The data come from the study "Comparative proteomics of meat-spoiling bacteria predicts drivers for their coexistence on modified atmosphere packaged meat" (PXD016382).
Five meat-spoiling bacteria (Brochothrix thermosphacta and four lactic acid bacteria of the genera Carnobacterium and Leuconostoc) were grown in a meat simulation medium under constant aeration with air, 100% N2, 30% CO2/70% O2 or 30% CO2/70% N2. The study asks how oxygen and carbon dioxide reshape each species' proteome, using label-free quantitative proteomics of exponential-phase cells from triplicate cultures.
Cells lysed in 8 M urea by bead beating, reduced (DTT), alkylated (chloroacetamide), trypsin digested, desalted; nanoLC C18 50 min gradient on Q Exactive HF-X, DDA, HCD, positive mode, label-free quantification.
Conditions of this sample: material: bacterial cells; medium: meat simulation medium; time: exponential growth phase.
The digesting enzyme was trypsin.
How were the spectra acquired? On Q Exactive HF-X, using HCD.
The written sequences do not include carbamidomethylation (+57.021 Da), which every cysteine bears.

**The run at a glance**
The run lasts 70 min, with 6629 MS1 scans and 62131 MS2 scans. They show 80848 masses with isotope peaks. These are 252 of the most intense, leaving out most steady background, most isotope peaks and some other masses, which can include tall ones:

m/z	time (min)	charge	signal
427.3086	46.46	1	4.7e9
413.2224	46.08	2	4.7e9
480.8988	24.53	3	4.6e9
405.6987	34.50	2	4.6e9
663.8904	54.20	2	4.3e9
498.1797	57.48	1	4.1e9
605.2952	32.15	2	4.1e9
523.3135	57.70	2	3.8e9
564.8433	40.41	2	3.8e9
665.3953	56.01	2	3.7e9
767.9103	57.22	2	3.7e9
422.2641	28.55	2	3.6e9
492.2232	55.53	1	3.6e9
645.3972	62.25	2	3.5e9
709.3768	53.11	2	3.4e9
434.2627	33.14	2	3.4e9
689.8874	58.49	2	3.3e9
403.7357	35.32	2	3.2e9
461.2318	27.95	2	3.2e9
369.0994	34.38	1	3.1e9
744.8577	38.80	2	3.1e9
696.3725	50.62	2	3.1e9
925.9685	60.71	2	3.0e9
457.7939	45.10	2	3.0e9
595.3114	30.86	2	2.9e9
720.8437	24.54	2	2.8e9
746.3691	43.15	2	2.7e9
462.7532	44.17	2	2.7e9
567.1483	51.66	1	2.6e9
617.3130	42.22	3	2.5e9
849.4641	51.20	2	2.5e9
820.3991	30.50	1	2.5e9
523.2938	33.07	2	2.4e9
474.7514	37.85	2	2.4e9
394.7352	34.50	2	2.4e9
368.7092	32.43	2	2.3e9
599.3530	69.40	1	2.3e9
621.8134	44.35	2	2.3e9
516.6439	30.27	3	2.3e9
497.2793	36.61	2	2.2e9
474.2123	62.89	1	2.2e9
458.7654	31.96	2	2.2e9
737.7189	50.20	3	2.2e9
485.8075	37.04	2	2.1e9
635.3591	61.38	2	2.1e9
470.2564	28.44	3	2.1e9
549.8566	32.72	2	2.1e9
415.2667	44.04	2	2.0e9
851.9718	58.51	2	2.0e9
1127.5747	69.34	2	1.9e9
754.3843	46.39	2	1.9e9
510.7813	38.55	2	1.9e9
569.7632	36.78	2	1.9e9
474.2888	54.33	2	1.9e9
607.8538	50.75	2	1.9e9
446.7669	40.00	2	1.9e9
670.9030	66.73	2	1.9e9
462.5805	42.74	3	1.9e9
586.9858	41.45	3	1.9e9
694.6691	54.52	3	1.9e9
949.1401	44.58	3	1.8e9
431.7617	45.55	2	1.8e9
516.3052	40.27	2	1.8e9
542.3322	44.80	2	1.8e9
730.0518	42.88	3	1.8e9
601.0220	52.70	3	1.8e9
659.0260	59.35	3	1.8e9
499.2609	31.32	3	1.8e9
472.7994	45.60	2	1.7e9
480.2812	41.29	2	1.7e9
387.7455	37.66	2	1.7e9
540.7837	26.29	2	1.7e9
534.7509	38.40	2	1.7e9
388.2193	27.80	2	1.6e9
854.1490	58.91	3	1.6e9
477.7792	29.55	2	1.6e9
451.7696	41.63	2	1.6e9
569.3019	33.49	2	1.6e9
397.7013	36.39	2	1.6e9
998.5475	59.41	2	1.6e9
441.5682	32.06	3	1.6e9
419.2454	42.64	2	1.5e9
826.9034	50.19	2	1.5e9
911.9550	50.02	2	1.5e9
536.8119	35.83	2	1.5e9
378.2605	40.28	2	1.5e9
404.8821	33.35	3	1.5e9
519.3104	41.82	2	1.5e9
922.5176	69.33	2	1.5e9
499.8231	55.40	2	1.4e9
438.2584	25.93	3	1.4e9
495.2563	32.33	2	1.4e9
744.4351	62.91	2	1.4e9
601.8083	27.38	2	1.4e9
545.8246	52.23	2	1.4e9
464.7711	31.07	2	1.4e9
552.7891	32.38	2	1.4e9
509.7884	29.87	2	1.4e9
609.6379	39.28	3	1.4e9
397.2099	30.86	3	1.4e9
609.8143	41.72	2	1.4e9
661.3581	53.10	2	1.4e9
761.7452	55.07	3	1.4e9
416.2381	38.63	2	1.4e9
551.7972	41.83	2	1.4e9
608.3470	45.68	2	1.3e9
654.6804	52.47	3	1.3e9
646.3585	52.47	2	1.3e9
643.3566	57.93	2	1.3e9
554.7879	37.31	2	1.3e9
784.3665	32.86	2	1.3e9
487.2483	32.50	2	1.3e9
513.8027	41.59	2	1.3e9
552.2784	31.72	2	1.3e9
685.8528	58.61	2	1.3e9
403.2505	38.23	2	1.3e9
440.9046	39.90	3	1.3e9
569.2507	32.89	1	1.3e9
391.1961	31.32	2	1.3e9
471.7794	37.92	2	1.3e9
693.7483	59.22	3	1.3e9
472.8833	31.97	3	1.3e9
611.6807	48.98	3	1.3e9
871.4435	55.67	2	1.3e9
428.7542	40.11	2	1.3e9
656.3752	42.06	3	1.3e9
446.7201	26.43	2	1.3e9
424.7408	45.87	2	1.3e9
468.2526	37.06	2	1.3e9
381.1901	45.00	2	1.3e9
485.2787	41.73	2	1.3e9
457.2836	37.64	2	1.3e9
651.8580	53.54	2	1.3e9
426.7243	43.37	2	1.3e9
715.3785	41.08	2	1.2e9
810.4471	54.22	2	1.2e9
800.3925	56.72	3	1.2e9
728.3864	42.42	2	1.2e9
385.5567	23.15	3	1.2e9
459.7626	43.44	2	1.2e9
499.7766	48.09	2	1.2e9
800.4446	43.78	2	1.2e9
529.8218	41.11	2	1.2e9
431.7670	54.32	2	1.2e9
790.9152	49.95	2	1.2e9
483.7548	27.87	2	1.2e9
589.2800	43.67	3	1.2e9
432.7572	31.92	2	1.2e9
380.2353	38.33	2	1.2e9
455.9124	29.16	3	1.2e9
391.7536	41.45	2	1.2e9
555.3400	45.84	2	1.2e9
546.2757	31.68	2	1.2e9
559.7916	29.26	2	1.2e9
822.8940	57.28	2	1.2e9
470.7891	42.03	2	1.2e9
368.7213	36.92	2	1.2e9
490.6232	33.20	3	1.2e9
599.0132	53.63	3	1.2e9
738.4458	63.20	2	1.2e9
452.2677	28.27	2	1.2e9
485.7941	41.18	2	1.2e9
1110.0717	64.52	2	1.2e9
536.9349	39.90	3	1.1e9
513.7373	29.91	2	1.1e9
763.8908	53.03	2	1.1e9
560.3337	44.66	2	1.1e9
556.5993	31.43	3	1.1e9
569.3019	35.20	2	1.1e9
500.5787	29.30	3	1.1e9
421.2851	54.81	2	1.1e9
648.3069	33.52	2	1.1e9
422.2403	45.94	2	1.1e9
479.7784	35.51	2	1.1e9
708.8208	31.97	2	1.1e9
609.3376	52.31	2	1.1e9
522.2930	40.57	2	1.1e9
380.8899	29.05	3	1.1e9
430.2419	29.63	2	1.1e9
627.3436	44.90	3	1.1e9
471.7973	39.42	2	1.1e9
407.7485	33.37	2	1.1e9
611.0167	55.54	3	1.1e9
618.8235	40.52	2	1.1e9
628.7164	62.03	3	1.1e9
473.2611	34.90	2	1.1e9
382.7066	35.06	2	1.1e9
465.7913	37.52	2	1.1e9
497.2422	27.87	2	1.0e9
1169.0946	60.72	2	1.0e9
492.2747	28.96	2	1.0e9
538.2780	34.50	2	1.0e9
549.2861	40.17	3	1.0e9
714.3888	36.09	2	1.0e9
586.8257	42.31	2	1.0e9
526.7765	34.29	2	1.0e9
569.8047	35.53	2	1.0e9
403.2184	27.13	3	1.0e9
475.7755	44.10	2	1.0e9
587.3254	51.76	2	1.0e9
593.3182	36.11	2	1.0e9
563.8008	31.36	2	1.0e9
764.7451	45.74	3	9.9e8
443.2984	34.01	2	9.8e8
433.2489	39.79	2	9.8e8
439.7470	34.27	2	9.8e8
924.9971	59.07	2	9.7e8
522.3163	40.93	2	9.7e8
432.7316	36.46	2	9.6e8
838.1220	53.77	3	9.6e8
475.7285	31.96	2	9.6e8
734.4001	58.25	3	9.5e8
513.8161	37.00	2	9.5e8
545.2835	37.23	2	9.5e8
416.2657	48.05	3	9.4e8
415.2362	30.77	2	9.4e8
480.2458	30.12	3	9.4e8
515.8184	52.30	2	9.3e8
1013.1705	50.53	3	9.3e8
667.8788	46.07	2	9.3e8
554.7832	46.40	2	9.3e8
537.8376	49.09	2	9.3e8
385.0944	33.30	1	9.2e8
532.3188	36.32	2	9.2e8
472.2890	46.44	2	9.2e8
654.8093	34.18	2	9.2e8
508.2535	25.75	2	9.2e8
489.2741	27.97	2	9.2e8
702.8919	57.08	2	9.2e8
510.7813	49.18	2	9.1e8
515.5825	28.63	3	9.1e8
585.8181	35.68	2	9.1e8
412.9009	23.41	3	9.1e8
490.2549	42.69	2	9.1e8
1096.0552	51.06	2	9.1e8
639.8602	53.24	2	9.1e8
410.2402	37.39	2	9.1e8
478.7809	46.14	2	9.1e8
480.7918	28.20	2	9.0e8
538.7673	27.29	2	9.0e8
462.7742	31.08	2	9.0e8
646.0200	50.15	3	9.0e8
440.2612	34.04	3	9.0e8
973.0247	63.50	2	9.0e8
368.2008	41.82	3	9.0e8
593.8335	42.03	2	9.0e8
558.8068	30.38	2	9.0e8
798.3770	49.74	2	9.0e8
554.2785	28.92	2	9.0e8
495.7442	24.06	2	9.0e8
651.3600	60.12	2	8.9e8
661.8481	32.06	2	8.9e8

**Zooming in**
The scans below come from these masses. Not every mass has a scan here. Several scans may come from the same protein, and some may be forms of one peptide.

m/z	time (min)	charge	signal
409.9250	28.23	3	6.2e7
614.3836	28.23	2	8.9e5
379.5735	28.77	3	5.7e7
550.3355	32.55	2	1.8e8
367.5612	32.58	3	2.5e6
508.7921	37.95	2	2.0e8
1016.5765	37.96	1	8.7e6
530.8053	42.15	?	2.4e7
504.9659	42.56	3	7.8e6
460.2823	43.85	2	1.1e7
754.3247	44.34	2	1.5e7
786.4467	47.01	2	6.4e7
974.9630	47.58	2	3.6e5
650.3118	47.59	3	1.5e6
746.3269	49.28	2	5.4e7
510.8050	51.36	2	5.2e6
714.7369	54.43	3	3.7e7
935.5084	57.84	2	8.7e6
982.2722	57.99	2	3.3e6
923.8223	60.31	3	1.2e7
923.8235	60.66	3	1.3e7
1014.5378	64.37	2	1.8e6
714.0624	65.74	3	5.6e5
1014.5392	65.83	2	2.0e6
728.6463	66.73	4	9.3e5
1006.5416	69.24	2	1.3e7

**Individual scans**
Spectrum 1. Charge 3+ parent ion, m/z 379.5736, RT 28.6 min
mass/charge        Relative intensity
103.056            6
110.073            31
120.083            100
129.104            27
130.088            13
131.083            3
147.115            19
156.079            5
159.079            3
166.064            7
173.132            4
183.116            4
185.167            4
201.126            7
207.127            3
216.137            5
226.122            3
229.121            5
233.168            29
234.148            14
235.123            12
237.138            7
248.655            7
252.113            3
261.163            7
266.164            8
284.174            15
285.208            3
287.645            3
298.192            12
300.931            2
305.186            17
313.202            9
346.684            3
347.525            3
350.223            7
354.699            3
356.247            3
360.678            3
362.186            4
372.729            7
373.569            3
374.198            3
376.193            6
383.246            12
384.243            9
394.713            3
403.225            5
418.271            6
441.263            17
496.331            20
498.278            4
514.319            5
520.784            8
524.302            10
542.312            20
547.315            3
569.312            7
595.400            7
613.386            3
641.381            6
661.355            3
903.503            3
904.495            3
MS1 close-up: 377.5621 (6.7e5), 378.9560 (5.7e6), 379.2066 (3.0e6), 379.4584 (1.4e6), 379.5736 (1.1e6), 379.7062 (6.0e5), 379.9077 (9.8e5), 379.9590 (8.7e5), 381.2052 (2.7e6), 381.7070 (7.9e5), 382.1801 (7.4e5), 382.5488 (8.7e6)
Likeliest peptide: RGVAGTVLVHK
Confidence: near certain
Fragment annotation: 110.073 -> imm(H) | 129.104 -> y(1)-H2O | 130.088 -> y(1)-NH3 | 147.115 -> y(1) | 266.164 -> y(2)-H2O | 284.174 -> y(2) | 285.208 -> a(3) | 313.202 -> b(3) | 350.223 -> LVH internal | 356.247 -> a(4) | 373.569 -> precursor-H2O+++ | 383.246 -> y(3) | 384.243 -> b(4) | 418.271 -> b(9)-H2O++ | 441.263 -> b(5) | 496.331 -> y(4) | 514.319 -> a(6) | 524.302 -> b(6)-H2O | 542.312 -> b(6) | 595.400 -> y(5) | 613.386 -> a(7) | 641.381 -> b(7)
Probably mixed in: FIDPHNKNEIASK, 4+, precursor 378.96. Ions: 234.148 -> y(2) | 261.163 -> b(2) | 305.186 -> y(3) | 376.193 -> b(3) | 547.315 -> y(5) | 903.503 -> y(8)

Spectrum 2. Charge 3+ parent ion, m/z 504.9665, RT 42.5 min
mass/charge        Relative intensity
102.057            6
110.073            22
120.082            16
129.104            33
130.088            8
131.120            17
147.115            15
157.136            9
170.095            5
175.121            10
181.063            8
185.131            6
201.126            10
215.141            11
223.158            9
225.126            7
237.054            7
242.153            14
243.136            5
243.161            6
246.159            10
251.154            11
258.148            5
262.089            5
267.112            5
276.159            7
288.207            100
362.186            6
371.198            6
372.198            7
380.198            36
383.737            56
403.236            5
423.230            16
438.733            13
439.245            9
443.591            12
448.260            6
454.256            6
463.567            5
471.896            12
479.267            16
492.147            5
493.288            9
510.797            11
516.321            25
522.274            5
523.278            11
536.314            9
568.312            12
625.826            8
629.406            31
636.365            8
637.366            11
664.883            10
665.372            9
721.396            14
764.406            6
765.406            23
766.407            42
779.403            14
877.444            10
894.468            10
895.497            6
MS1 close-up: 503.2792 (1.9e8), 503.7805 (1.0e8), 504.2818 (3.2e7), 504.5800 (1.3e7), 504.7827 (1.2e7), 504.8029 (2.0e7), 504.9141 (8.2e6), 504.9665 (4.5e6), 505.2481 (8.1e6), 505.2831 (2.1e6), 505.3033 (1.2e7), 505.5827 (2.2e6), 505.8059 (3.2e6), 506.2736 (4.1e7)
Likeliest peptide: IAPSKELAQEIVSK
Confidence: toss-up
Fragment annotation: 130.088 -> y(1)-NH3 | 147.115 -> y(1) | 157.136 -> a(2) | 185.131 -> b(2) | 215.141 -> y(4)-NH3++ | 664.883 -> y(12)++

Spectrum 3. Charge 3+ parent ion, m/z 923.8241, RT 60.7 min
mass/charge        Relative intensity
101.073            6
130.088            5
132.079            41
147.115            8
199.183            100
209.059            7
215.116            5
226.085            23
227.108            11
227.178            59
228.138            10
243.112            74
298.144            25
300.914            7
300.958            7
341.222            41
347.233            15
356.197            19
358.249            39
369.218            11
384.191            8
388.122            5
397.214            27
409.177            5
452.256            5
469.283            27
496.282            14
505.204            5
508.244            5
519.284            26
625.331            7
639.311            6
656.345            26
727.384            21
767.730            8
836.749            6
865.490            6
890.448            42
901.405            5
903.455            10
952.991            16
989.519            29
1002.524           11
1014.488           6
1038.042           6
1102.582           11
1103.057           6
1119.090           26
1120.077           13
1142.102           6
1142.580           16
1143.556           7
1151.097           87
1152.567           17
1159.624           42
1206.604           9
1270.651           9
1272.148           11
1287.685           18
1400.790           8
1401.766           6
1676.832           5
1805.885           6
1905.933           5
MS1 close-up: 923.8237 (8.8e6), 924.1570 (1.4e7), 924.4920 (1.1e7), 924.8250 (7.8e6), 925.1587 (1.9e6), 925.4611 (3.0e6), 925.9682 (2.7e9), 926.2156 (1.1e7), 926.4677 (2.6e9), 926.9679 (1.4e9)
Likeliest peptide: IINQPEAVVEEM[Oxidation]LQGLVYAHGDSIK
Confidence: near certain
Fragment annotation: 101.073 -> imm(Q) | 130.088 -> y(1)-NH3 | 147.115 -> y(1) | 199.183 -> a(2) | 215.116 -> NQ-CO internal | 227.178 -> b(2) | 228.138 -> IN internal | 243.112 -> NQ internal | 298.144 -> PEA internal | 341.222 -> b(3) | 347.233 -> y(3) | 356.197 -> INQ internal | 397.214 -> PEAV internal | 452.256 -> b(4)-NH3 | 469.283 -> b(4) | 496.282 -> PEAVV internal | 505.204 -> VEEM[Oxidation] internal | 519.284 -> y(5) | 625.331 -> PEAVVE internal | 656.345 -> y(6) | 727.384 -> y(7) | 865.490 -> b(8) | 890.448 -> y(8) | 903.455 -> y(16)++ | 952.991 -> y(17)++ | 989.519 -> y(9) | 1002.524 -> y(18)++ | 1038.042 -> y(19)++ | 1119.090 -> y(21)-CH4SO++ | 1151.097 -> y(21)++ | 1159.624 -> y(11) | 1206.604 -> y(22)-NH3++ | 1270.651 -> y(12)-NH3 | 1272.148 -> y(23)++ | 1287.685 -> y(12) | 1805.885 -> y(16)

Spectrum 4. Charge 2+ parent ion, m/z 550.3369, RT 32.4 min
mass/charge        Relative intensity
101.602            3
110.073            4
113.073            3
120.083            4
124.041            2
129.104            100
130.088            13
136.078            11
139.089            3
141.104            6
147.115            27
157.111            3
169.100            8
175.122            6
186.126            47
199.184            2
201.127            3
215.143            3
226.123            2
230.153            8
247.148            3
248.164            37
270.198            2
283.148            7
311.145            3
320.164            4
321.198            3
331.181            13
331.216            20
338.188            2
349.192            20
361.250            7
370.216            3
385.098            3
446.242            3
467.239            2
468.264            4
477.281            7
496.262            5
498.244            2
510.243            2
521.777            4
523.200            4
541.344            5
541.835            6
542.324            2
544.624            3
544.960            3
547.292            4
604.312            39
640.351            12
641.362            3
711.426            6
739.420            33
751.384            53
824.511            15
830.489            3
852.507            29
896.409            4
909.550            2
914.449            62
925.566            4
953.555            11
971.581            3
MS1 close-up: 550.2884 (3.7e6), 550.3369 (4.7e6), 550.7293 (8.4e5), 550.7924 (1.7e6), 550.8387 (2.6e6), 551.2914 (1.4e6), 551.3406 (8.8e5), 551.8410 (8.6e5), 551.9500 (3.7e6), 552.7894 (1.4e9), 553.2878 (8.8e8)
Likeliest peptide: RLPESGVITK
Confidence: very likely
Fragment annotation: 129.104 -> y(1)-H2O | 130.088 -> y(1)-NH3 | 147.115 -> y(1) | 230.153 -> y(2)-H2O | 248.164 -> y(2) | 270.198 -> b(2) | 361.250 -> y(3) | 370.216 -> b(7)++ | 477.281 -> b(9)++ | 640.351 -> b(6) | 711.426 -> a(7) | 739.420 -> b(7) | 824.511 -> a(8) | 852.507 -> b(8) | 925.566 -> a(9) | 953.555 -> b(9)

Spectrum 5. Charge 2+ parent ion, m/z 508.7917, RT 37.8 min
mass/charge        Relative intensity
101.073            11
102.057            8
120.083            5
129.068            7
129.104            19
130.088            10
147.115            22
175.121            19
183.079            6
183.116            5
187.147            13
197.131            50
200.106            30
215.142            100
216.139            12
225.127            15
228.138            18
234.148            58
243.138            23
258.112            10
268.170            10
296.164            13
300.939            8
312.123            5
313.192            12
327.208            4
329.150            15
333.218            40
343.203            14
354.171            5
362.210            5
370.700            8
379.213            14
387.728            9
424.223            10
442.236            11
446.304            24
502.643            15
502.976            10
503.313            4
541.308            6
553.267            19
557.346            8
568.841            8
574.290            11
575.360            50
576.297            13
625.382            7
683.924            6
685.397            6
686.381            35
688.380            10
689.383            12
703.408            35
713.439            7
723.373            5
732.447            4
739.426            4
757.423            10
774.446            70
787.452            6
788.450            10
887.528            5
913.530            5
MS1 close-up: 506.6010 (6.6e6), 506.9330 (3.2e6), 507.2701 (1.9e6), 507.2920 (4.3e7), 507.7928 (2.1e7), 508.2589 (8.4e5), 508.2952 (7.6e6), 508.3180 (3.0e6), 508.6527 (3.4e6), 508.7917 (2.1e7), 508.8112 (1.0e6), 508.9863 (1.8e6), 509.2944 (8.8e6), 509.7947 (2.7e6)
Likeliest peptide: ELAQEIVSK
Confidence: near certain
Fragment annotation: 101.073 -> imm(Q) | 102.057 -> a(1) | 129.104 -> y(1)-H2O | 130.088 -> y(1)-NH3 | 147.115 -> y(1) | 200.106 -> AQ internal | 215.142 -> a(2) | 216.139 -> y(2)-H2O | 225.127 -> b(2)-H2O | 234.148 -> y(2) | 243.138 -> b(2) | 258.112 -> QE internal | 296.164 -> b(3)-H2O | 313.192 -> LAQ internal | 329.150 -> AQE internal | 333.218 -> y(3) | 343.203 -> y(6)-H2O++ | 379.213 -> y(7)-NH3++ | 387.728 -> y(7)++ | 424.223 -> b(4)-H2O | 442.236 -> b(4) | 446.304 -> y(4) | 553.267 -> b(5)-H2O | 685.397 -> y(6)-H2O | 686.381 -> y(6)-NH3 | 703.408 -> y(6) | 757.423 -> y(7)-NH3 | 774.446 -> y(7) | 887.528 -> y(8)

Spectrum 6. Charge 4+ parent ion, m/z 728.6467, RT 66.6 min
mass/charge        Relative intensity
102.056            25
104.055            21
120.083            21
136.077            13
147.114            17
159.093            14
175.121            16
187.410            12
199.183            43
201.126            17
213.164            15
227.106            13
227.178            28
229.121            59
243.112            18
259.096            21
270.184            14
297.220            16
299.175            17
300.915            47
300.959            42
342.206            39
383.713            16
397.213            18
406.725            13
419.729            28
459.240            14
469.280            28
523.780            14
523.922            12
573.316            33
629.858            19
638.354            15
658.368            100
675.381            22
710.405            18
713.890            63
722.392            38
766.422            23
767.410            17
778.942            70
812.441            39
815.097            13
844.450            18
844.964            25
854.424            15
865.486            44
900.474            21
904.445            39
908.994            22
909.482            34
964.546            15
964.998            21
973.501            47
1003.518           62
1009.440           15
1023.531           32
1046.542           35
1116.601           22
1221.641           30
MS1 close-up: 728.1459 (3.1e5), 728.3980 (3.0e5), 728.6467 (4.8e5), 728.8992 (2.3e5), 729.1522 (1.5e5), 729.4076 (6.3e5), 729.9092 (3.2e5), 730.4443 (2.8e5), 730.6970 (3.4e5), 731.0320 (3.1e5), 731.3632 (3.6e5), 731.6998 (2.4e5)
Likeliest peptide: IINQPEAVVEEMLQGLVYAHGDSIKR at M+2
Confidence: near certain
Fragment annotation: 102.056 -> imm(E) | 104.055 -> imm(M) | 136.077 -> imm(Y) | 175.121 -> y(1) | 199.183 -> a(2) | 201.126 -> SI internal | 227.106 -> PE internal | 227.178 -> b(2) | 229.121 -> VE internal | 243.112 -> NQ internal | 259.096 -> EE internal | 270.184 -> AVV internal | 299.175 -> LQG internal | 397.213 -> PEAV internal | 406.725 -> y(7)++ | 469.280 -> b(4) | 523.780 -> y(9)++ | 573.316 -> y(10)++ | 629.858 -> y(11)++ | 658.368 -> y(12)++ | 675.381 -> y(6) | 713.890 -> y(13)-NH3++ | 722.392 -> y(13)++ | 766.422 -> b(7) | 778.942 -> y(14)++ | 812.441 -> y(7) | 844.450 -> y(15)++ | 865.486 -> b(8) | 900.474 -> y(16)-NH3++ | 908.994 -> y(16)++ | 964.546 -> b(9) | 964.998 -> y(17)-NH3++ | 973.501 -> y(17)++ | 1046.542 -> y(9)

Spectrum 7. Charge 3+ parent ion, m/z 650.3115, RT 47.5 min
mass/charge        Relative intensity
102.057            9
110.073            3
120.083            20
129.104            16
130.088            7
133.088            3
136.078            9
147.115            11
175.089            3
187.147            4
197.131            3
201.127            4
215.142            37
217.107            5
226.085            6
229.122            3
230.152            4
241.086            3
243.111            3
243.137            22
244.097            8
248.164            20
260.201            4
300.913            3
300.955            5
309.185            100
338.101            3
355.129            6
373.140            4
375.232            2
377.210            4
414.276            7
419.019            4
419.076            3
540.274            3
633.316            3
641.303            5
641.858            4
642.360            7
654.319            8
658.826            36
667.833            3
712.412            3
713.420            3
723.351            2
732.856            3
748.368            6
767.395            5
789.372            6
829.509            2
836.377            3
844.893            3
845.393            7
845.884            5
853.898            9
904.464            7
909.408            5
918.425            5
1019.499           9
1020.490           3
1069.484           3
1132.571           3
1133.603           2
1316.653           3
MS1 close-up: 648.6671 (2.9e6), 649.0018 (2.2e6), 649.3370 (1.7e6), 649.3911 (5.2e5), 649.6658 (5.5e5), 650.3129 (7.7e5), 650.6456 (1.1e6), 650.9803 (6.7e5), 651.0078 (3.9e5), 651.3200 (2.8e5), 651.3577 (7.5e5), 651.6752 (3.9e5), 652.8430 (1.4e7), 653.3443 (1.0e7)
Likeliest peptide: LEENEW[Oxidation]LDHLNYETK
Confidence: very likely
Fragment annotation: 102.057 -> imm(E) | 110.073 -> imm(H) | 129.104 -> y(1)-H2O | 130.088 -> y(1)-NH3 | 136.078 -> imm(Y) | 147.115 -> y(1) | 201.127 -> LD-CO internal | 215.142 -> a(2) | 226.085 -> EN-H2O internal | 229.122 -> LD internal | 230.152 -> y(2)-H2O | 243.137 -> b(2) | 244.097 -> EN internal | 248.164 -> y(2) | 355.129 -> EEN-H2O internal | 373.140 -> EEN internal | 377.210 -> y(3) | 540.274 -> y(4) | 654.319 -> y(5) | 658.826 -> y(10)-H2O++ | 667.833 -> y(10)++ | 723.351 -> y(11)-H2O++ | 789.372 -> y(12)++ | 844.893 -> y(13)-H2O++ | 845.393 -> y(13)-H2O++ isotope | 853.898 -> y(13)++ | 904.464 -> y(7) | 909.408 -> y(14)-H2O++ | 918.425 -> y(14)++ | 1019.499 -> y(8) | 1132.571 -> y(9) | 1316.653 -> y(10)-H2O

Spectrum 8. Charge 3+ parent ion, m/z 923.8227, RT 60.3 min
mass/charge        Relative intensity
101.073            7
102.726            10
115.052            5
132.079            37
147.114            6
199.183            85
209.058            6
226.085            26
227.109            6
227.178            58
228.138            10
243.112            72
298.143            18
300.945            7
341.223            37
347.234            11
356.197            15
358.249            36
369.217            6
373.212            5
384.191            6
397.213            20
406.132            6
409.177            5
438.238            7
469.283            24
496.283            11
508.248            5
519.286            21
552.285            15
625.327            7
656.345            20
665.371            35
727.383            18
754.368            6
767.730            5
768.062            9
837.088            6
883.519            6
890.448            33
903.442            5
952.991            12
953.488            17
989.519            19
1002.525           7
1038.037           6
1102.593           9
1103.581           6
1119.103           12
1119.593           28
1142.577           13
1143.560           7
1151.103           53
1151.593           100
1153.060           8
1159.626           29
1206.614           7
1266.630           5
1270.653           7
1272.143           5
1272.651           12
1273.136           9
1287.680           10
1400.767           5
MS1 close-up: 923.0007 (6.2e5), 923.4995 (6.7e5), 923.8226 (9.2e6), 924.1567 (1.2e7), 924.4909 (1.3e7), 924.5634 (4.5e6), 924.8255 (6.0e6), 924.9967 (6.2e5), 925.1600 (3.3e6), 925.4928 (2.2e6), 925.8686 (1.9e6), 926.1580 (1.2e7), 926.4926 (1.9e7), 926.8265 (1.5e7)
The same precursor as scan 3 and at about the same time. Shared peaks include that scan's y(8), y(9), y(11), y(12), y(17)++, y(18)++, y(19)++ and y(23)++.
Likeliest peptide: IINQPEAVVEEM[Oxidation]LQGLVYAHGDSIK
Confidence: near certain
Fragment annotation: 101.073 -> imm(Q) | 147.114 -> y(1) | 199.183 -> a(2) | 227.178 -> b(2) | 298.143 -> PEA internal | 341.223 -> b(3) | 347.234 -> y(3) | 356.197 -> INQ internal | 397.213 -> PEAV internal | 406.132 -> EEM[Oxidation] internal | 469.283 -> b(4) | 496.283 -> PEAVV internal | 519.286 -> y(5) | 625.327 -> PEAVVE internal | 656.345 -> y(6) | 727.383 -> y(7) | 890.448 -> y(8) | 952.991 -> y(17)++ | 953.488 -> y(17)++ isotope | 989.519 -> y(9) | 1002.525 -> y(18)++ | 1038.037 -> y(19)++ | 1159.626 -> y(11) | 1206.614 -> y(22)-NH3++ | 1270.653 -> y(12)-NH3 | 1272.143 -> y(23)++ | 1272.651 -> y(23)++ isotope | 1287.680 -> y(12) | 1400.767 -> y(13)

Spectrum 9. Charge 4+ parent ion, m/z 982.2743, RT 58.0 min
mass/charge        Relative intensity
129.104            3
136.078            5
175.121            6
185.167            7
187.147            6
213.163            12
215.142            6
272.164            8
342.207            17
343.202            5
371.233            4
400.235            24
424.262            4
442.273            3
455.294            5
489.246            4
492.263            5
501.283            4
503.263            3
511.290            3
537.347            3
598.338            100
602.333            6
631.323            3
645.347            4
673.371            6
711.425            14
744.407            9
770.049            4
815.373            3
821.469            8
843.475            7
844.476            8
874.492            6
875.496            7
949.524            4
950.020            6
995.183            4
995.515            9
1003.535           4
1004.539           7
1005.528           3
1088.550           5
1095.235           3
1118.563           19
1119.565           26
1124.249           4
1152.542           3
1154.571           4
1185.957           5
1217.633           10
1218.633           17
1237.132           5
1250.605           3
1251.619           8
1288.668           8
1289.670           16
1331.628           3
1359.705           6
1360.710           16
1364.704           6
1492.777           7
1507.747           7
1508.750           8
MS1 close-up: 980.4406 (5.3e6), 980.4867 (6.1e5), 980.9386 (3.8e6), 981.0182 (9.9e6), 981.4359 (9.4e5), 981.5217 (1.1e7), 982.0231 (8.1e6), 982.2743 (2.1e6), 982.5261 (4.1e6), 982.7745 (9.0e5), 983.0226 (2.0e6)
Likeliest peptide: TLGVALSGATAPEVGKPGFVLADNEIEFGVGIHGEPGYR at M+1
Confidence: very likely
Fragment annotation: 136.078 -> imm(Y) | 175.121 -> y(1) | 187.147 -> a(2) | 215.142 -> b(2) | 272.164 -> b(3) | 371.233 -> b(4) | 424.262 -> b(5)-H2O | 442.273 -> b(5) | 492.263 -> y(4) | 537.347 -> b(6)-H2O | 995.183 -> y(28)+++ | 995.515 -> y(28)+++ isotope | 1095.235 -> y(32)+++ | 1124.249 -> y(33)+++ | 1218.633 -> y(36)+++ | 1237.132 -> y(23)++ | 1288.668 -> y(12) | 1289.670 -> y(12) isotope

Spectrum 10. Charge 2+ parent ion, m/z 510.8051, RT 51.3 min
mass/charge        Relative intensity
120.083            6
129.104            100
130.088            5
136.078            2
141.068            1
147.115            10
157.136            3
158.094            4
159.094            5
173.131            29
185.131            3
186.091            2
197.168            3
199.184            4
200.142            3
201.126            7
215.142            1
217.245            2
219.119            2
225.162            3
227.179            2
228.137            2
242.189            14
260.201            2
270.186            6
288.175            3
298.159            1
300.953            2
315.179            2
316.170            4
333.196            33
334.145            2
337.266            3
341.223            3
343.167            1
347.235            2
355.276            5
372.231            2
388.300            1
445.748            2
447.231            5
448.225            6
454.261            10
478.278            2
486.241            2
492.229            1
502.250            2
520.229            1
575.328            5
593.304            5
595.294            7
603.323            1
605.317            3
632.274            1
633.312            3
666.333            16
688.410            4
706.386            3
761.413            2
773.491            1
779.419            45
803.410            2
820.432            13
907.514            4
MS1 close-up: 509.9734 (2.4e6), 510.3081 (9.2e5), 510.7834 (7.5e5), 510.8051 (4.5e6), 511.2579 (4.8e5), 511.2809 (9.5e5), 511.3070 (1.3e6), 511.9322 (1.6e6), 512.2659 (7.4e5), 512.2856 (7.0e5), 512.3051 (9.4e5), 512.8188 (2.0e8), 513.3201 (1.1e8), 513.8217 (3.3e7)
Likeliest peptide: LKLAFDWK
Confidence: near certain
Fragment annotation: 120.083 -> imm(F) | 129.104 -> y(1)-H2O | 130.088 -> y(1)-NH3 | 147.115 -> y(1) | 157.136 -> LA-CO internal | 159.094 -> imm(W) | 185.131 -> LA internal | 225.162 -> b(2)-NH3 | 242.189 -> b(2) | 316.170 -> y(2)-NH3 | 333.196 -> y(2) | 334.145 -> AFD internal | 337.266 -> b(3)-H2O | 355.276 -> b(3) | 445.748 -> y(7)-NH3++ | 447.231 -> LAFD internal | 448.225 -> y(3) | 454.261 -> y(7)++ | 520.229 -> AFDW internal | 595.294 -> y(4) | 666.333 -> y(5) | 688.410 -> b(6) | 761.413 -> y(6)-H2O | 779.419 -> y(6) | 907.514 -> y(7)

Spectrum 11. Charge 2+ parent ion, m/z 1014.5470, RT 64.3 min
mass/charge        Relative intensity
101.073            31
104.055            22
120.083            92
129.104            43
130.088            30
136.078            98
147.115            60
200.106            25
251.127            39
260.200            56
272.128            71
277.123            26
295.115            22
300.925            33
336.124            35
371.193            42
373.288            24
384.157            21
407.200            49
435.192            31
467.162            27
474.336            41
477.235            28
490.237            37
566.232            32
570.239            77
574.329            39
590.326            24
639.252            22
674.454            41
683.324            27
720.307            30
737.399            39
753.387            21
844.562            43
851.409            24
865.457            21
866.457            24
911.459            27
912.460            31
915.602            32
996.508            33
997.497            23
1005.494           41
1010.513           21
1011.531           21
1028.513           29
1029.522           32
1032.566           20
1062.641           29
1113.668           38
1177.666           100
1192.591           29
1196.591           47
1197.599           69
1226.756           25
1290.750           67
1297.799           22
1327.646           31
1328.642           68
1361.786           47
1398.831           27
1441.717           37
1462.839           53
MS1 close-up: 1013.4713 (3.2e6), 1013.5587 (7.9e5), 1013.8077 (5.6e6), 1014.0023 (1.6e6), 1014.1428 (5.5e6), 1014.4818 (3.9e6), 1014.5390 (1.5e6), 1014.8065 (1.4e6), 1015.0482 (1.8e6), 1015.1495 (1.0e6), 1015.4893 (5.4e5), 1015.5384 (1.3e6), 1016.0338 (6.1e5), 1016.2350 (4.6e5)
Likeliest peptide: VGDYMTAIDM[Oxidation]AGLSLTLIK
Confidence: very likely
Fragment annotation: 104.055 -> imm(M) | 129.104 -> a(2) | 130.088 -> y(1)-NH3 | 136.078 -> imm(Y) | 147.115 -> y(1) | 260.200 -> y(2) | 272.128 -> b(3) | 336.124 -> GDY internal | 373.288 -> y(3) | 407.200 -> a(4) | 435.192 -> b(4) | 474.336 -> y(4) | 566.232 -> b(5) | 674.454 -> y(6) | 720.307 -> b(7)-H2O | 844.562 -> y(8) | 851.409 -> b(8) | 915.602 -> y(9) | 1062.641 -> y(10) | 1113.668 -> y(11)-CH4SO | 1177.666 -> y(11) | 1226.756 -> y(12)-CH4SO | 1290.750 -> y(12) | 1361.786 -> y(13) | 1398.831 -> y(14)-CH4SO | 1462.839 -> y(14)
Probably mixed in: QASNWLMGEVSAYLNSEK, 2+, precursor 1014.00. Ions: 200.106 -> b(2) | 477.235 -> y(4) | 590.326 -> y(5) | 753.387 -> y(6) | 911.459 -> y(8) | 1196.591 -> y(11) | 1327.646 -> y(12)

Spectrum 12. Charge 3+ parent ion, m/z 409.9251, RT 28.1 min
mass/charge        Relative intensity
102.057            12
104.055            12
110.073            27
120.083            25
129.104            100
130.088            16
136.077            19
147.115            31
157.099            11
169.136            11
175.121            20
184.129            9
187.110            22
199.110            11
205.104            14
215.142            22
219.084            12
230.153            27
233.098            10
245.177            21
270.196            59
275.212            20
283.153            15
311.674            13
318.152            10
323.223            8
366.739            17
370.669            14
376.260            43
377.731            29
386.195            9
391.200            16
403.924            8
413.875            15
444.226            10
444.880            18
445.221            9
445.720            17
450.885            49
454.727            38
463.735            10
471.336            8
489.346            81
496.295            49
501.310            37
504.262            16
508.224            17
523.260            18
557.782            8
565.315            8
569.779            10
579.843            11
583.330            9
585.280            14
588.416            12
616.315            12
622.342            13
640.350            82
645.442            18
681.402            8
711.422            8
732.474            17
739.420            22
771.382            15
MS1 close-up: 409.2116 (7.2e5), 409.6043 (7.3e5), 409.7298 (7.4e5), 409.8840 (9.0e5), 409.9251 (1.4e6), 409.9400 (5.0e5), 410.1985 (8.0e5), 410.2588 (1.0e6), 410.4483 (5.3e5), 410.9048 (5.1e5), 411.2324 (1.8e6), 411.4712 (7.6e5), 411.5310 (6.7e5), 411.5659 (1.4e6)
Against scan 4, the neutral mass is about 128.09 Da heavier. Recurring here: that scan's b(2), b(6), b(7) and y(1). Moved by the same mass: that scan's y(2) to 376.260 (y(3) here), y(3) to 489.346 (y(4) here).
Likeliest peptide: RLPESGVITKK
Confidence: near certain
Fragment annotation: 102.057 -> imm(E) | 129.104 -> y(1)-H2O | 130.088 -> y(1)-NH3 | 147.115 -> y(1) | 157.099 -> GV internal | 175.121 -> b(3)-H2O++ | 184.129 -> b(3)++ | 215.142 -> IT internal | 230.153 -> TK internal | 245.177 -> y(4)++ | 270.196 -> b(2) | 275.212 -> y(2) | 311.674 -> b(6)-H2O++ | 323.223 -> y(6)++ | 366.739 -> y(7)++ | 376.260 -> y(3) | 403.924 -> precursor-H2O+++ | 471.336 -> y(4)-H2O | 489.346 -> y(4) | 496.295 -> b(4) | 565.315 -> b(5)-H2O | 583.330 -> b(5) | 588.416 -> y(5) | 622.342 -> b(6)-H2O | 640.350 -> b(6) | 645.442 -> y(6) | 711.422 -> a(7) | 732.474 -> y(7) | 739.420 -> b(7)

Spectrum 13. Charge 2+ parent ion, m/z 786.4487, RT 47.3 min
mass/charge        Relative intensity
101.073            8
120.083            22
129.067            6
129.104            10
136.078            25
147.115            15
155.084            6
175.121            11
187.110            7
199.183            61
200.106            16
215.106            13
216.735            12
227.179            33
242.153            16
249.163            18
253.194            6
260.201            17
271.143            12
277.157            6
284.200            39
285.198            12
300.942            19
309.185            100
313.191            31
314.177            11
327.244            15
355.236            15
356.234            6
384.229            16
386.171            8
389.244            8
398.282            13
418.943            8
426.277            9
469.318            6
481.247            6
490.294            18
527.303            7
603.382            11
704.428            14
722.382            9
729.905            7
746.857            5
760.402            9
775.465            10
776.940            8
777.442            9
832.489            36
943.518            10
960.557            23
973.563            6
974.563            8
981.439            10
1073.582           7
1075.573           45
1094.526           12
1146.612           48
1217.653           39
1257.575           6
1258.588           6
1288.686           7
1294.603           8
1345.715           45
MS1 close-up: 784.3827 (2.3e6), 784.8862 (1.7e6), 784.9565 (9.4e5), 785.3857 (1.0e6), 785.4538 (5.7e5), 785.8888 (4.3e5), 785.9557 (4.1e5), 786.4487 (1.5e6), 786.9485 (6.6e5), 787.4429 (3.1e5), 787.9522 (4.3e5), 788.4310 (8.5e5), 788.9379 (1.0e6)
Likeliest peptide: ILGAAADQGATLTEIK
Confidence: near certain
Fragment annotation: 101.073 -> imm(Q) | 129.067 -> GA internal | 129.104 -> y(1)-H2O | 147.115 -> y(1) | 199.183 -> a(2) | 200.106 -> GAA internal | 227.179 -> b(2) | 242.153 -> LGA internal | 260.201 -> y(2) | 271.143 -> GAAA internal | 284.200 -> b(3) | 313.191 -> LGAA internal | 327.244 -> a(4) | 355.236 -> b(4) | 386.171 -> AADQ internal | 389.244 -> y(3) | 398.282 -> a(5) | 426.277 -> b(5) | 490.294 -> y(4) | 603.382 -> y(5) | 704.428 -> y(6) | 729.905 -> y(15)++ | 775.465 -> y(7) | 777.442 -> precursor-H2O++ | 832.489 -> y(8) | 943.518 -> y(9)-NH3 | 960.557 -> y(9) | 1075.573 -> y(10) | 1146.612 -> y(11) | 1217.653 -> y(12) | 1288.686 -> y(13) | 1345.715 -> y(14)

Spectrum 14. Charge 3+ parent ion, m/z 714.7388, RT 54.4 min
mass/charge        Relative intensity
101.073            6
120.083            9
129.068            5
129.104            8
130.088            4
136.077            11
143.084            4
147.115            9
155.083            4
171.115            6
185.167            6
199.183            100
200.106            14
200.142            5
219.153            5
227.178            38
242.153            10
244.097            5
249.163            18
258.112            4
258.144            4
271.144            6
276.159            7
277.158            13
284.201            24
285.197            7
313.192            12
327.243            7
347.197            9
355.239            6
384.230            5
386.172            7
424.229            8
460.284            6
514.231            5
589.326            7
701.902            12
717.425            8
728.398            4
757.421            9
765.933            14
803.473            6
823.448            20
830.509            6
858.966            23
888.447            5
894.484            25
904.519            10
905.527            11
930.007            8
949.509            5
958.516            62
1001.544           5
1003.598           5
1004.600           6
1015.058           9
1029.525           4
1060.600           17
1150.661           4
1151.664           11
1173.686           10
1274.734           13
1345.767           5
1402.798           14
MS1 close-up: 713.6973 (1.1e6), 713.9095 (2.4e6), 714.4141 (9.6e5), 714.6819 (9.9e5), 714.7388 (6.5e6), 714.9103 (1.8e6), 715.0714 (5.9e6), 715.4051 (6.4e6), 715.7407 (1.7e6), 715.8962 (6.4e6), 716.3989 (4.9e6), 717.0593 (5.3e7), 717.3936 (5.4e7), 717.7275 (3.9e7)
Against scan 13, the neutral mass is about 570.31 Da heavier. Shared peaks include that scan's b(2), b(3), b(4) and y(1). Shifted by that mass: that scan's y(2) to 830.509 (y(7) here), y(4) to 1060.600 (y(9) here), y(5) to 1173.686 (y(10) here), y(6) to 1274.734 (y(11) here), y(7) to 1345.767 (y(12) here).
Likeliest peptide: ILGAAADQGATLTEIKQ[Deamidated]LAEK
Confidence: near certain
Fragment annotation: 101.073 -> imm(Q) | 129.068 -> GA internal | 129.104 -> y(1)-H2O | 130.088 -> y(1)-NH3 | 143.084 -> AA internal | 147.115 -> y(1) | 171.115 -> LG internal | 199.183 -> a(2) | 200.106 -> GAA internal | 227.178 -> b(2) | 242.153 -> LGA internal | 244.097 -> DQ internal | 258.112 -> AAD internal | 271.144 -> GAAA internal | 276.159 -> y(2) | 284.201 -> b(3) | 313.192 -> LGAA internal | 327.243 -> a(4) | 347.197 -> y(3) | 355.239 -> b(4) | 386.172 -> AADQ internal | 460.284 -> y(4) | 589.326 -> y(5) | 701.902 -> y(13)++ | 717.425 -> y(6) | 757.421 -> y(14)-NH3++ | 765.933 -> y(14)++ | 823.448 -> y(15)++ | 830.509 -> y(7) | 858.966 -> y(16)++ | 894.484 -> y(17)++ | 930.007 -> y(18)++ | 949.509 -> y(19)-H2O++ | 958.516 -> y(19)++ | 1015.058 -> y(20)++ | 1060.600 -> y(9) | 1173.686 -> y(10) | 1274.734 -> y(11) | 1345.767 -> y(12) | 1402.798 -> y(13)

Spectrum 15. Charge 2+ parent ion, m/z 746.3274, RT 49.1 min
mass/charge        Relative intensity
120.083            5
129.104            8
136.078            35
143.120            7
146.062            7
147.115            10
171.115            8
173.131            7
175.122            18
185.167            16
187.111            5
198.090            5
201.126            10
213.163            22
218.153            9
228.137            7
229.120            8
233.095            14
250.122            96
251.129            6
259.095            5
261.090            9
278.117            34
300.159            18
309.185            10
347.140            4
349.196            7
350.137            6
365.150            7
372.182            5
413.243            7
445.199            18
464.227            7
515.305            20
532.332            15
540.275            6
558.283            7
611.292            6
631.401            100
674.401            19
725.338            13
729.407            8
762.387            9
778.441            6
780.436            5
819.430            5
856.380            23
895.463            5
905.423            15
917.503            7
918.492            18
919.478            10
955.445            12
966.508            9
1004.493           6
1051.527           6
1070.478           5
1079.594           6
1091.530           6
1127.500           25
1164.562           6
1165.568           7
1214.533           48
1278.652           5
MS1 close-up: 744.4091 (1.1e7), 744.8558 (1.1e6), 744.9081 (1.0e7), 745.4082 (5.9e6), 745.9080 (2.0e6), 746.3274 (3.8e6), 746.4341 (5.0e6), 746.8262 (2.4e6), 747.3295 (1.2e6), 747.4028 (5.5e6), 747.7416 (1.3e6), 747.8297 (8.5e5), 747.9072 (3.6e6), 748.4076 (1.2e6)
Likeliest peptide: NYSGDVMNFDMAK
Confidence: near certain
Fragment annotation: 120.083 -> imm(F) | 129.104 -> y(1)-H2O | 136.078 -> imm(Y) | 147.115 -> y(1) | 201.126 -> y(2)-NH3 | 218.153 -> y(2) | 250.122 -> a(2) | 261.090 -> b(2)-NH3 | 278.117 -> b(2) | 347.140 -> b(3)-H2O | 349.196 -> y(3) | 365.150 -> b(3) | 464.227 -> y(4) | 611.292 -> y(5) | 725.338 -> y(6) | 856.380 -> y(7) | 955.445 -> y(8) | 1070.478 -> y(9) | 1127.500 -> y(10) | 1214.533 -> y(11)
Probably mixed in: DLALLADGGYKVEK, 2+, precursor 746.42. Ions: 229.120 -> b(2) | 300.159 -> b(3) | 413.243 -> b(4) | 780.436 -> y(7) | 895.463 -> y(8) | 966.508 -> y(9) | 1079.594 -> y(10)

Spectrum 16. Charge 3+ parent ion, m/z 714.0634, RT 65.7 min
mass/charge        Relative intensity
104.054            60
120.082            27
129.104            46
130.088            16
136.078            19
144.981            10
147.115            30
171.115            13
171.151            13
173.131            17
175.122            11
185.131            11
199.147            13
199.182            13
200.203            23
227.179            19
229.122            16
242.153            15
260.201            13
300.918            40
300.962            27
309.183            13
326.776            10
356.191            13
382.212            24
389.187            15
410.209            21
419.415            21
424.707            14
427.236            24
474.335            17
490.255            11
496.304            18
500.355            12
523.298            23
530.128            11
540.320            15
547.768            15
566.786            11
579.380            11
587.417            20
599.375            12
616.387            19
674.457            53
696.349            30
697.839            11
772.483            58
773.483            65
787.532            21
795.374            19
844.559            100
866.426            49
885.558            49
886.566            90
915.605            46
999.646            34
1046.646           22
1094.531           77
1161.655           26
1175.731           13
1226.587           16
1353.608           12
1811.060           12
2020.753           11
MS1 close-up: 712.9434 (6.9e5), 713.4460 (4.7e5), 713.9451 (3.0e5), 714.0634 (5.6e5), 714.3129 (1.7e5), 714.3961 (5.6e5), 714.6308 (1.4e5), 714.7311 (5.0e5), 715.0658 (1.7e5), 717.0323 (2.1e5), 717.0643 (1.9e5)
Against scan 11, the neutral mass is about 112.09 Da heavier. Recurring here: that scan's y(1), y(2), y(4), y(6), y(8) and y(9).
Likeliest peptide: KVGDYMTAIDMAGLSLTLIK
Confidence: near certain
Fragment annotation: 104.054 -> imm(M) | 129.104 -> y(1)-H2O | 130.088 -> y(1)-NH3 | 136.078 -> imm(Y) | 147.115 -> y(1) | 260.201 -> y(2) | 382.212 -> b(4)-H2O | 389.187 -> b(7)-H2O++ | 424.707 -> b(8)-H2O++ | 474.335 -> y(4) | 490.255 -> b(9)++ | 547.768 -> b(10)++ | 587.417 -> y(5) | 674.457 -> y(6) | 787.532 -> y(7) | 795.374 -> b(7) | 844.559 -> y(8) | 866.426 -> b(8) | 915.605 -> y(9) | 1046.646 -> y(10) | 1094.531 -> b(10) | 1161.655 -> y(11) | 1353.608 -> b(13)
Probably mixed in: LGANAILGVSIAVAR, 2+, precursor 712.94. Ions: 171.115 -> b(2) | 175.122 -> y(1) | 242.153 -> b(3) | 427.236 -> b(5) | 540.320 -> b(6) | 616.387 -> y(6) | 885.558 -> y(9)

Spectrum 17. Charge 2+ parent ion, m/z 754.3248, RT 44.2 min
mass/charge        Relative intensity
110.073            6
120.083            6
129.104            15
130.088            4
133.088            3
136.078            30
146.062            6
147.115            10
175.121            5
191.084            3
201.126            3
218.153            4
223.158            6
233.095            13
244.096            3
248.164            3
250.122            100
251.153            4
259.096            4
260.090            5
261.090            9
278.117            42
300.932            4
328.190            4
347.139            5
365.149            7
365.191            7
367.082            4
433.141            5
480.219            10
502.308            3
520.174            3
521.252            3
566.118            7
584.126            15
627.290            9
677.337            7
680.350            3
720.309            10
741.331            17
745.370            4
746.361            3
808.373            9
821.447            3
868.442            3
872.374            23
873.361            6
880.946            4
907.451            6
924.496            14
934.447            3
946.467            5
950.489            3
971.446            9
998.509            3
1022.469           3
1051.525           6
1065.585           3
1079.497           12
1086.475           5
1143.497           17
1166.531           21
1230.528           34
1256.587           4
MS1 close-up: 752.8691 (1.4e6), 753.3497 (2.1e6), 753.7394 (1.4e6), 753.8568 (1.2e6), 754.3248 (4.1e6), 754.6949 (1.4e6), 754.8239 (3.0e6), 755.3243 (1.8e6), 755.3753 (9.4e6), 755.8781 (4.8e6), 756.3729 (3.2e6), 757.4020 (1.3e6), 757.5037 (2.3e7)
Compared with scan 15, this peptide measures about 15.99 Da heavier. Shared peaks include that scan's b(2), b(3), y(1) and y(2). Moved by the same mass: that scan's y(3) to 365.191, y(4) to 480.219, y(5) to 627.290, y(6) to 741.331, y(7) to 872.374.
Likeliest peptide: NYSGDVMNFDM[Oxidation]AK
Confidence: near certain
Fragment annotation: 120.083 -> imm(F) | 129.104 -> y(1)-H2O | 130.088 -> y(1)-NH3 | 136.078 -> imm(Y) | 147.115 -> y(1) | 201.126 -> y(2)-NH3 | 218.153 -> y(2) | 250.122 -> a(2) | 260.090 -> SGD internal | 261.090 -> b(2)-NH3 | 278.117 -> b(2) | 347.139 -> b(3)-H2O | 365.149 -> b(3) | 365.191 -> y(3) | 480.219 -> y(4) | 520.174 -> b(5)-NH3 | 627.290 -> y(5) | 677.337 -> y(6)-CH4SO | 741.331 -> y(6) | 808.373 -> y(7)-CH4SO | 872.374 -> y(7) | 907.451 -> y(8)-CH4SO | 971.446 -> y(8) | 1022.469 -> y(9)-CH4SO | 1079.497 -> y(10)-CH4SO | 1086.475 -> y(9) | 1143.497 -> y(10) | 1166.531 -> y(11)-CH4SO | 1230.528 -> y(11)

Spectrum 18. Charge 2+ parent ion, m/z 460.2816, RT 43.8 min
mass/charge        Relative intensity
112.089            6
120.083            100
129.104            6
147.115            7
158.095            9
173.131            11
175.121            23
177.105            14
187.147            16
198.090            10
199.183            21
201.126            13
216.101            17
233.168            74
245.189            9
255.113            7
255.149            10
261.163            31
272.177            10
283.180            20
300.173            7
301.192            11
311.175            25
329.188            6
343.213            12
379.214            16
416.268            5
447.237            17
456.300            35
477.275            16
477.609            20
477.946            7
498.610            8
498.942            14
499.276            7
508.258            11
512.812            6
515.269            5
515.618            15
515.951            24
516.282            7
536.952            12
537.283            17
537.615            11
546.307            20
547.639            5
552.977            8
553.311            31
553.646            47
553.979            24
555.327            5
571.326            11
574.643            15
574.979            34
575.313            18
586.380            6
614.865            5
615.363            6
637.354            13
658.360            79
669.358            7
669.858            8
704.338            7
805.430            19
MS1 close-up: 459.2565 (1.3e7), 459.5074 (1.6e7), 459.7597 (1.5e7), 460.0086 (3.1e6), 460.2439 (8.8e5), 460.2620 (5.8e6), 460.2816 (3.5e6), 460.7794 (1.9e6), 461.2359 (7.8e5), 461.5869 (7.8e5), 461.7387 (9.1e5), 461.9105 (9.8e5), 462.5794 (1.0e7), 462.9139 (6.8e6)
Likeliest peptide: unknown

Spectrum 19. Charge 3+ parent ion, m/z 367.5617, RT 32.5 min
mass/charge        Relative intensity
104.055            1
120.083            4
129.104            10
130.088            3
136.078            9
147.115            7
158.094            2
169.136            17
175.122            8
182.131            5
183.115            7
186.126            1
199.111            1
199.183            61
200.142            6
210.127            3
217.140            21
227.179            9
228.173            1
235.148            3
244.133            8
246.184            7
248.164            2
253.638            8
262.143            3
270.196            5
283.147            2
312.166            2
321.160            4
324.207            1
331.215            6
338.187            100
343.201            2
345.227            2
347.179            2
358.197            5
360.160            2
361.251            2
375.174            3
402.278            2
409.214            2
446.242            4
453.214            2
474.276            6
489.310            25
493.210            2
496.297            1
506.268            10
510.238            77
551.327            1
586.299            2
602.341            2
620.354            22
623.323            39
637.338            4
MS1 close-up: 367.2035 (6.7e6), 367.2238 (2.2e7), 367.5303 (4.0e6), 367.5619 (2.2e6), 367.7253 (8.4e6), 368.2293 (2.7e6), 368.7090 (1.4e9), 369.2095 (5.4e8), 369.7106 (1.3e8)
Likeliest peptide: RLPESGVITK at M+1
Confidence: toss-up
Fragment annotation: 129.104 -> y(1)-H2O | 130.088 -> y(1)-NH3 | 147.115 -> y(1) | 175.122 -> b(3)-H2O++ | 248.164 -> y(2) | 270.196 -> b(2) | 312.166 -> b(6)-NH3++ | 361.251 -> y(3) | 496.297 -> b(4) | 623.323 -> b(6)-NH3

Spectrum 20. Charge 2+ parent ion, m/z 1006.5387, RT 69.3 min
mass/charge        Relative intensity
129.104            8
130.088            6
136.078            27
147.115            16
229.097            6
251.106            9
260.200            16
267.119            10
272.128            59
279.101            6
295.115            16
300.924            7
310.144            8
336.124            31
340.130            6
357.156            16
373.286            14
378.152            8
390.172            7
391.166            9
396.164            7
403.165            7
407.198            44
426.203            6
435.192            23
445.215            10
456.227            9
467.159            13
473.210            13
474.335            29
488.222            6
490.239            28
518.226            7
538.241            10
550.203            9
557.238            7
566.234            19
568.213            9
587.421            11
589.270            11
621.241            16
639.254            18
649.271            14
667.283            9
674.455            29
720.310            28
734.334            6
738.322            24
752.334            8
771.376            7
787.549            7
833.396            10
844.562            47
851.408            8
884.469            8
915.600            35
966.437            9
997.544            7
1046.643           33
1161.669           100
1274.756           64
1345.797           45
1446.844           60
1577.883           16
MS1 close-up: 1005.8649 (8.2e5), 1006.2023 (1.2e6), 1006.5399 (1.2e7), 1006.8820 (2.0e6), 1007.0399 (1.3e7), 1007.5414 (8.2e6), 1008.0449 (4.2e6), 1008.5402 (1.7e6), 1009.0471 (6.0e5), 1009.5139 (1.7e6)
Relative to scan 11, the neutral mass is about 16.02 Da lighter. Recurring here: that scan's b(8), y(1), y(2), y(3), y(4), y(6), y(8) and y(9). Moved by the same mass: scan 11's y(10) to 1046.643, y(11) to 1161.669, y(12) to 1274.756, y(13) to 1345.797, y(14) to 1446.844.
Likeliest peptide: VGDYMTAIDMAGLSLTLIK
Confidence: near certain
Fragment annotation: 129.104 -> a(2) | 130.088 -> y(1)-NH3 | 136.078 -> imm(Y) | 147.115 -> y(1) | 251.106 -> DY-CO internal | 260.200 -> y(2) | 267.119 -> YM-CO internal | 272.128 -> b(3) | 279.101 -> DY internal | 295.115 -> YM internal | 336.124 -> GDY internal | 373.286 -> y(3) | 378.152 -> YMT-H2O internal | 396.164 -> YMT internal | 407.198 -> a(4) | 435.192 -> b(4) | 474.335 -> y(4) | 538.241 -> a(5) | 566.234 -> b(5) | 587.421 -> y(5) | 649.271 -> b(6)-H2O | 667.283 -> b(6) | 674.455 -> y(6) | 720.310 -> b(7)-H2O | 738.322 -> b(7) | 833.396 -> b(8)-H2O | 844.562 -> y(8) | 851.408 -> b(8) | 915.600 -> y(9) | 966.437 -> b(9) | 1046.643 -> y(10) | 1161.669 -> y(11) | 1274.756 -> y(12) | 1345.797 -> y(13) | 1446.844 -> y(14) | 1577.883 -> y(15)

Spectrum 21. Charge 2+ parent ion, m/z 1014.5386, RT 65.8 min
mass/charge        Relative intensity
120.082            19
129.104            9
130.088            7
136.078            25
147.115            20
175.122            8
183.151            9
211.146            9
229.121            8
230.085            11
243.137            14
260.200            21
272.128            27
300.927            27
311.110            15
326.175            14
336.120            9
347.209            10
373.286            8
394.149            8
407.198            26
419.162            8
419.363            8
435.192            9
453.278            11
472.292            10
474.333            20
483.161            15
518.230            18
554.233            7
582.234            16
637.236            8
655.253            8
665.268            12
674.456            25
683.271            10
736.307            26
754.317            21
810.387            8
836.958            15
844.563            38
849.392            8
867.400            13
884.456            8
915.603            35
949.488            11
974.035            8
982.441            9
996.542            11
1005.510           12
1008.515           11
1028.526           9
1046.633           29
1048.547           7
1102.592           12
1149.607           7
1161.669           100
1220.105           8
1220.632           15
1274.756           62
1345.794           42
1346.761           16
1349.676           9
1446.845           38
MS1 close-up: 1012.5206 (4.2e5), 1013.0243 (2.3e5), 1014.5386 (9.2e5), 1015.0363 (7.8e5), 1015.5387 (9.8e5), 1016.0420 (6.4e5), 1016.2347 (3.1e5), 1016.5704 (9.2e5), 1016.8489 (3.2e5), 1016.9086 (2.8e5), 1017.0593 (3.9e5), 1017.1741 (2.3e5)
The same precursor as scan 11. A modification may sit on another residue here, which would move the fragments between the two sites. The peaks in common include scan 11's b(4), y(1), y(2), y(3), y(4), y(6), y(8) and y(9).
Likeliest peptide: VGDYM[Oxidation]TAIDMAGLSLTLIK
Confidence: near certain
Fragment annotation: 129.104 -> a(2) | 130.088 -> y(1)-NH3 | 136.078 -> imm(Y) | 147.115 -> y(1) | 229.121 -> ID internal | 260.200 -> y(2) | 272.128 -> b(3) | 311.110 -> YM[Oxidation] internal | 373.286 -> y(3) | 407.198 -> a(4) | 435.192 -> b(4) | 474.333 -> y(4) | 483.161 -> GDYM[Oxidation] internal | 518.230 -> b(5)-CH4SO | 554.233 -> a(5) | 582.234 -> b(5) | 665.268 -> b(6)-H2O | 674.456 -> y(6) | 683.271 -> b(6) | 736.307 -> b(7)-H2O | 754.317 -> b(7) | 844.563 -> y(8) | 849.392 -> b(8)-H2O | 867.400 -> b(8) | 915.603 -> y(9) | 982.441 -> b(9) | 1046.633 -> y(10) | 1161.669 -> y(11) | 1274.756 -> y(12) | 1345.794 -> y(13) | 1446.845 -> y(14)

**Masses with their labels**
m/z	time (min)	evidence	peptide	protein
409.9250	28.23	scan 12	RLPESGVITKK	dhaK
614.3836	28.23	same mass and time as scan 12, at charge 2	RLPESGVITKK	dhaK
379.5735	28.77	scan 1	RGVAGTVLVHK	dhaK
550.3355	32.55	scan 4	RLPESGVITK	dhaK
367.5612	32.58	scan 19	RLPESGVITK at M+1 (uncertain)	dhaK, if the peptide is right
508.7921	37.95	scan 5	ELAQEIVSK	dhaK
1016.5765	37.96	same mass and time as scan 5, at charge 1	ELAQEIVSK	dhaK
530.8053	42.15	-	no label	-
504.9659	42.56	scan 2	IAPSKELAQEIVSK (uncertain)	dhaK, if the peptide is right
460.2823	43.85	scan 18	no label	-
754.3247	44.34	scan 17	NYSGDVMNFDM[Oxidation]AK	dhaK
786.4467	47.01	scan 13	ILGAAADQGATLTEIK	dhaK
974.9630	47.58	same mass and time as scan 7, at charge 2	LEENEW[Oxidation]LDHLNYETK	dhaK
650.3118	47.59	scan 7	LEENEW[Oxidation]LDHLNYETK	dhaK
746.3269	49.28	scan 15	NYSGDVMNFDMAK	dhaK
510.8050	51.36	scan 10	LKLAFDWK	dhaK
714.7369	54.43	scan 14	ILGAAADQGATLTEIKQ[Deamidated]LAEK	dhaK
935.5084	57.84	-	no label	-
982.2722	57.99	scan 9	TLGVALSGATAPEVGKPGFVLADNEIEFGVGIHGEPGYR at M+1	dhaK
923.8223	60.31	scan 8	IINQPEAVVEEM[Oxidation]LQGLVYAHGDSIK	dhaK
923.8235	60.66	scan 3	IINQPEAVVEEM[Oxidation]LQGLVYAHGDSIK	dhaK
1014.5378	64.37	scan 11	VGDYMTAIDM[Oxidation]AGLSLTLIK	dhaK
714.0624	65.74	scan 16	KVGDYMTAIDMAGLSLTLIK	dhaK
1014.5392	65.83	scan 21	VGDYM[Oxidation]TAIDMAGLSLTLIK	dhaK
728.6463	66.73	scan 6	IINQPEAVVEEMLQGLVYAHGDSIKR at M+2	dhaK
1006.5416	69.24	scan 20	VGDYMTAIDMAGLSLTLIK	dhaK

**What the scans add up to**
- Scans 1, 3, 4, 5, 6, 7, 8, 9, 10, 11, 12, 13, 14, 15, 16, 17, 20 and 21: 14 peptides of Dihydroxyacetone kinase subunit DhaK (dhaK, A0AAW9KC19). These scans cover residues 4-39, 105-117, 148-179, 186-224, 233-249 and 291-325 of its 329 residues. Scans 2 and 19 may belong here too.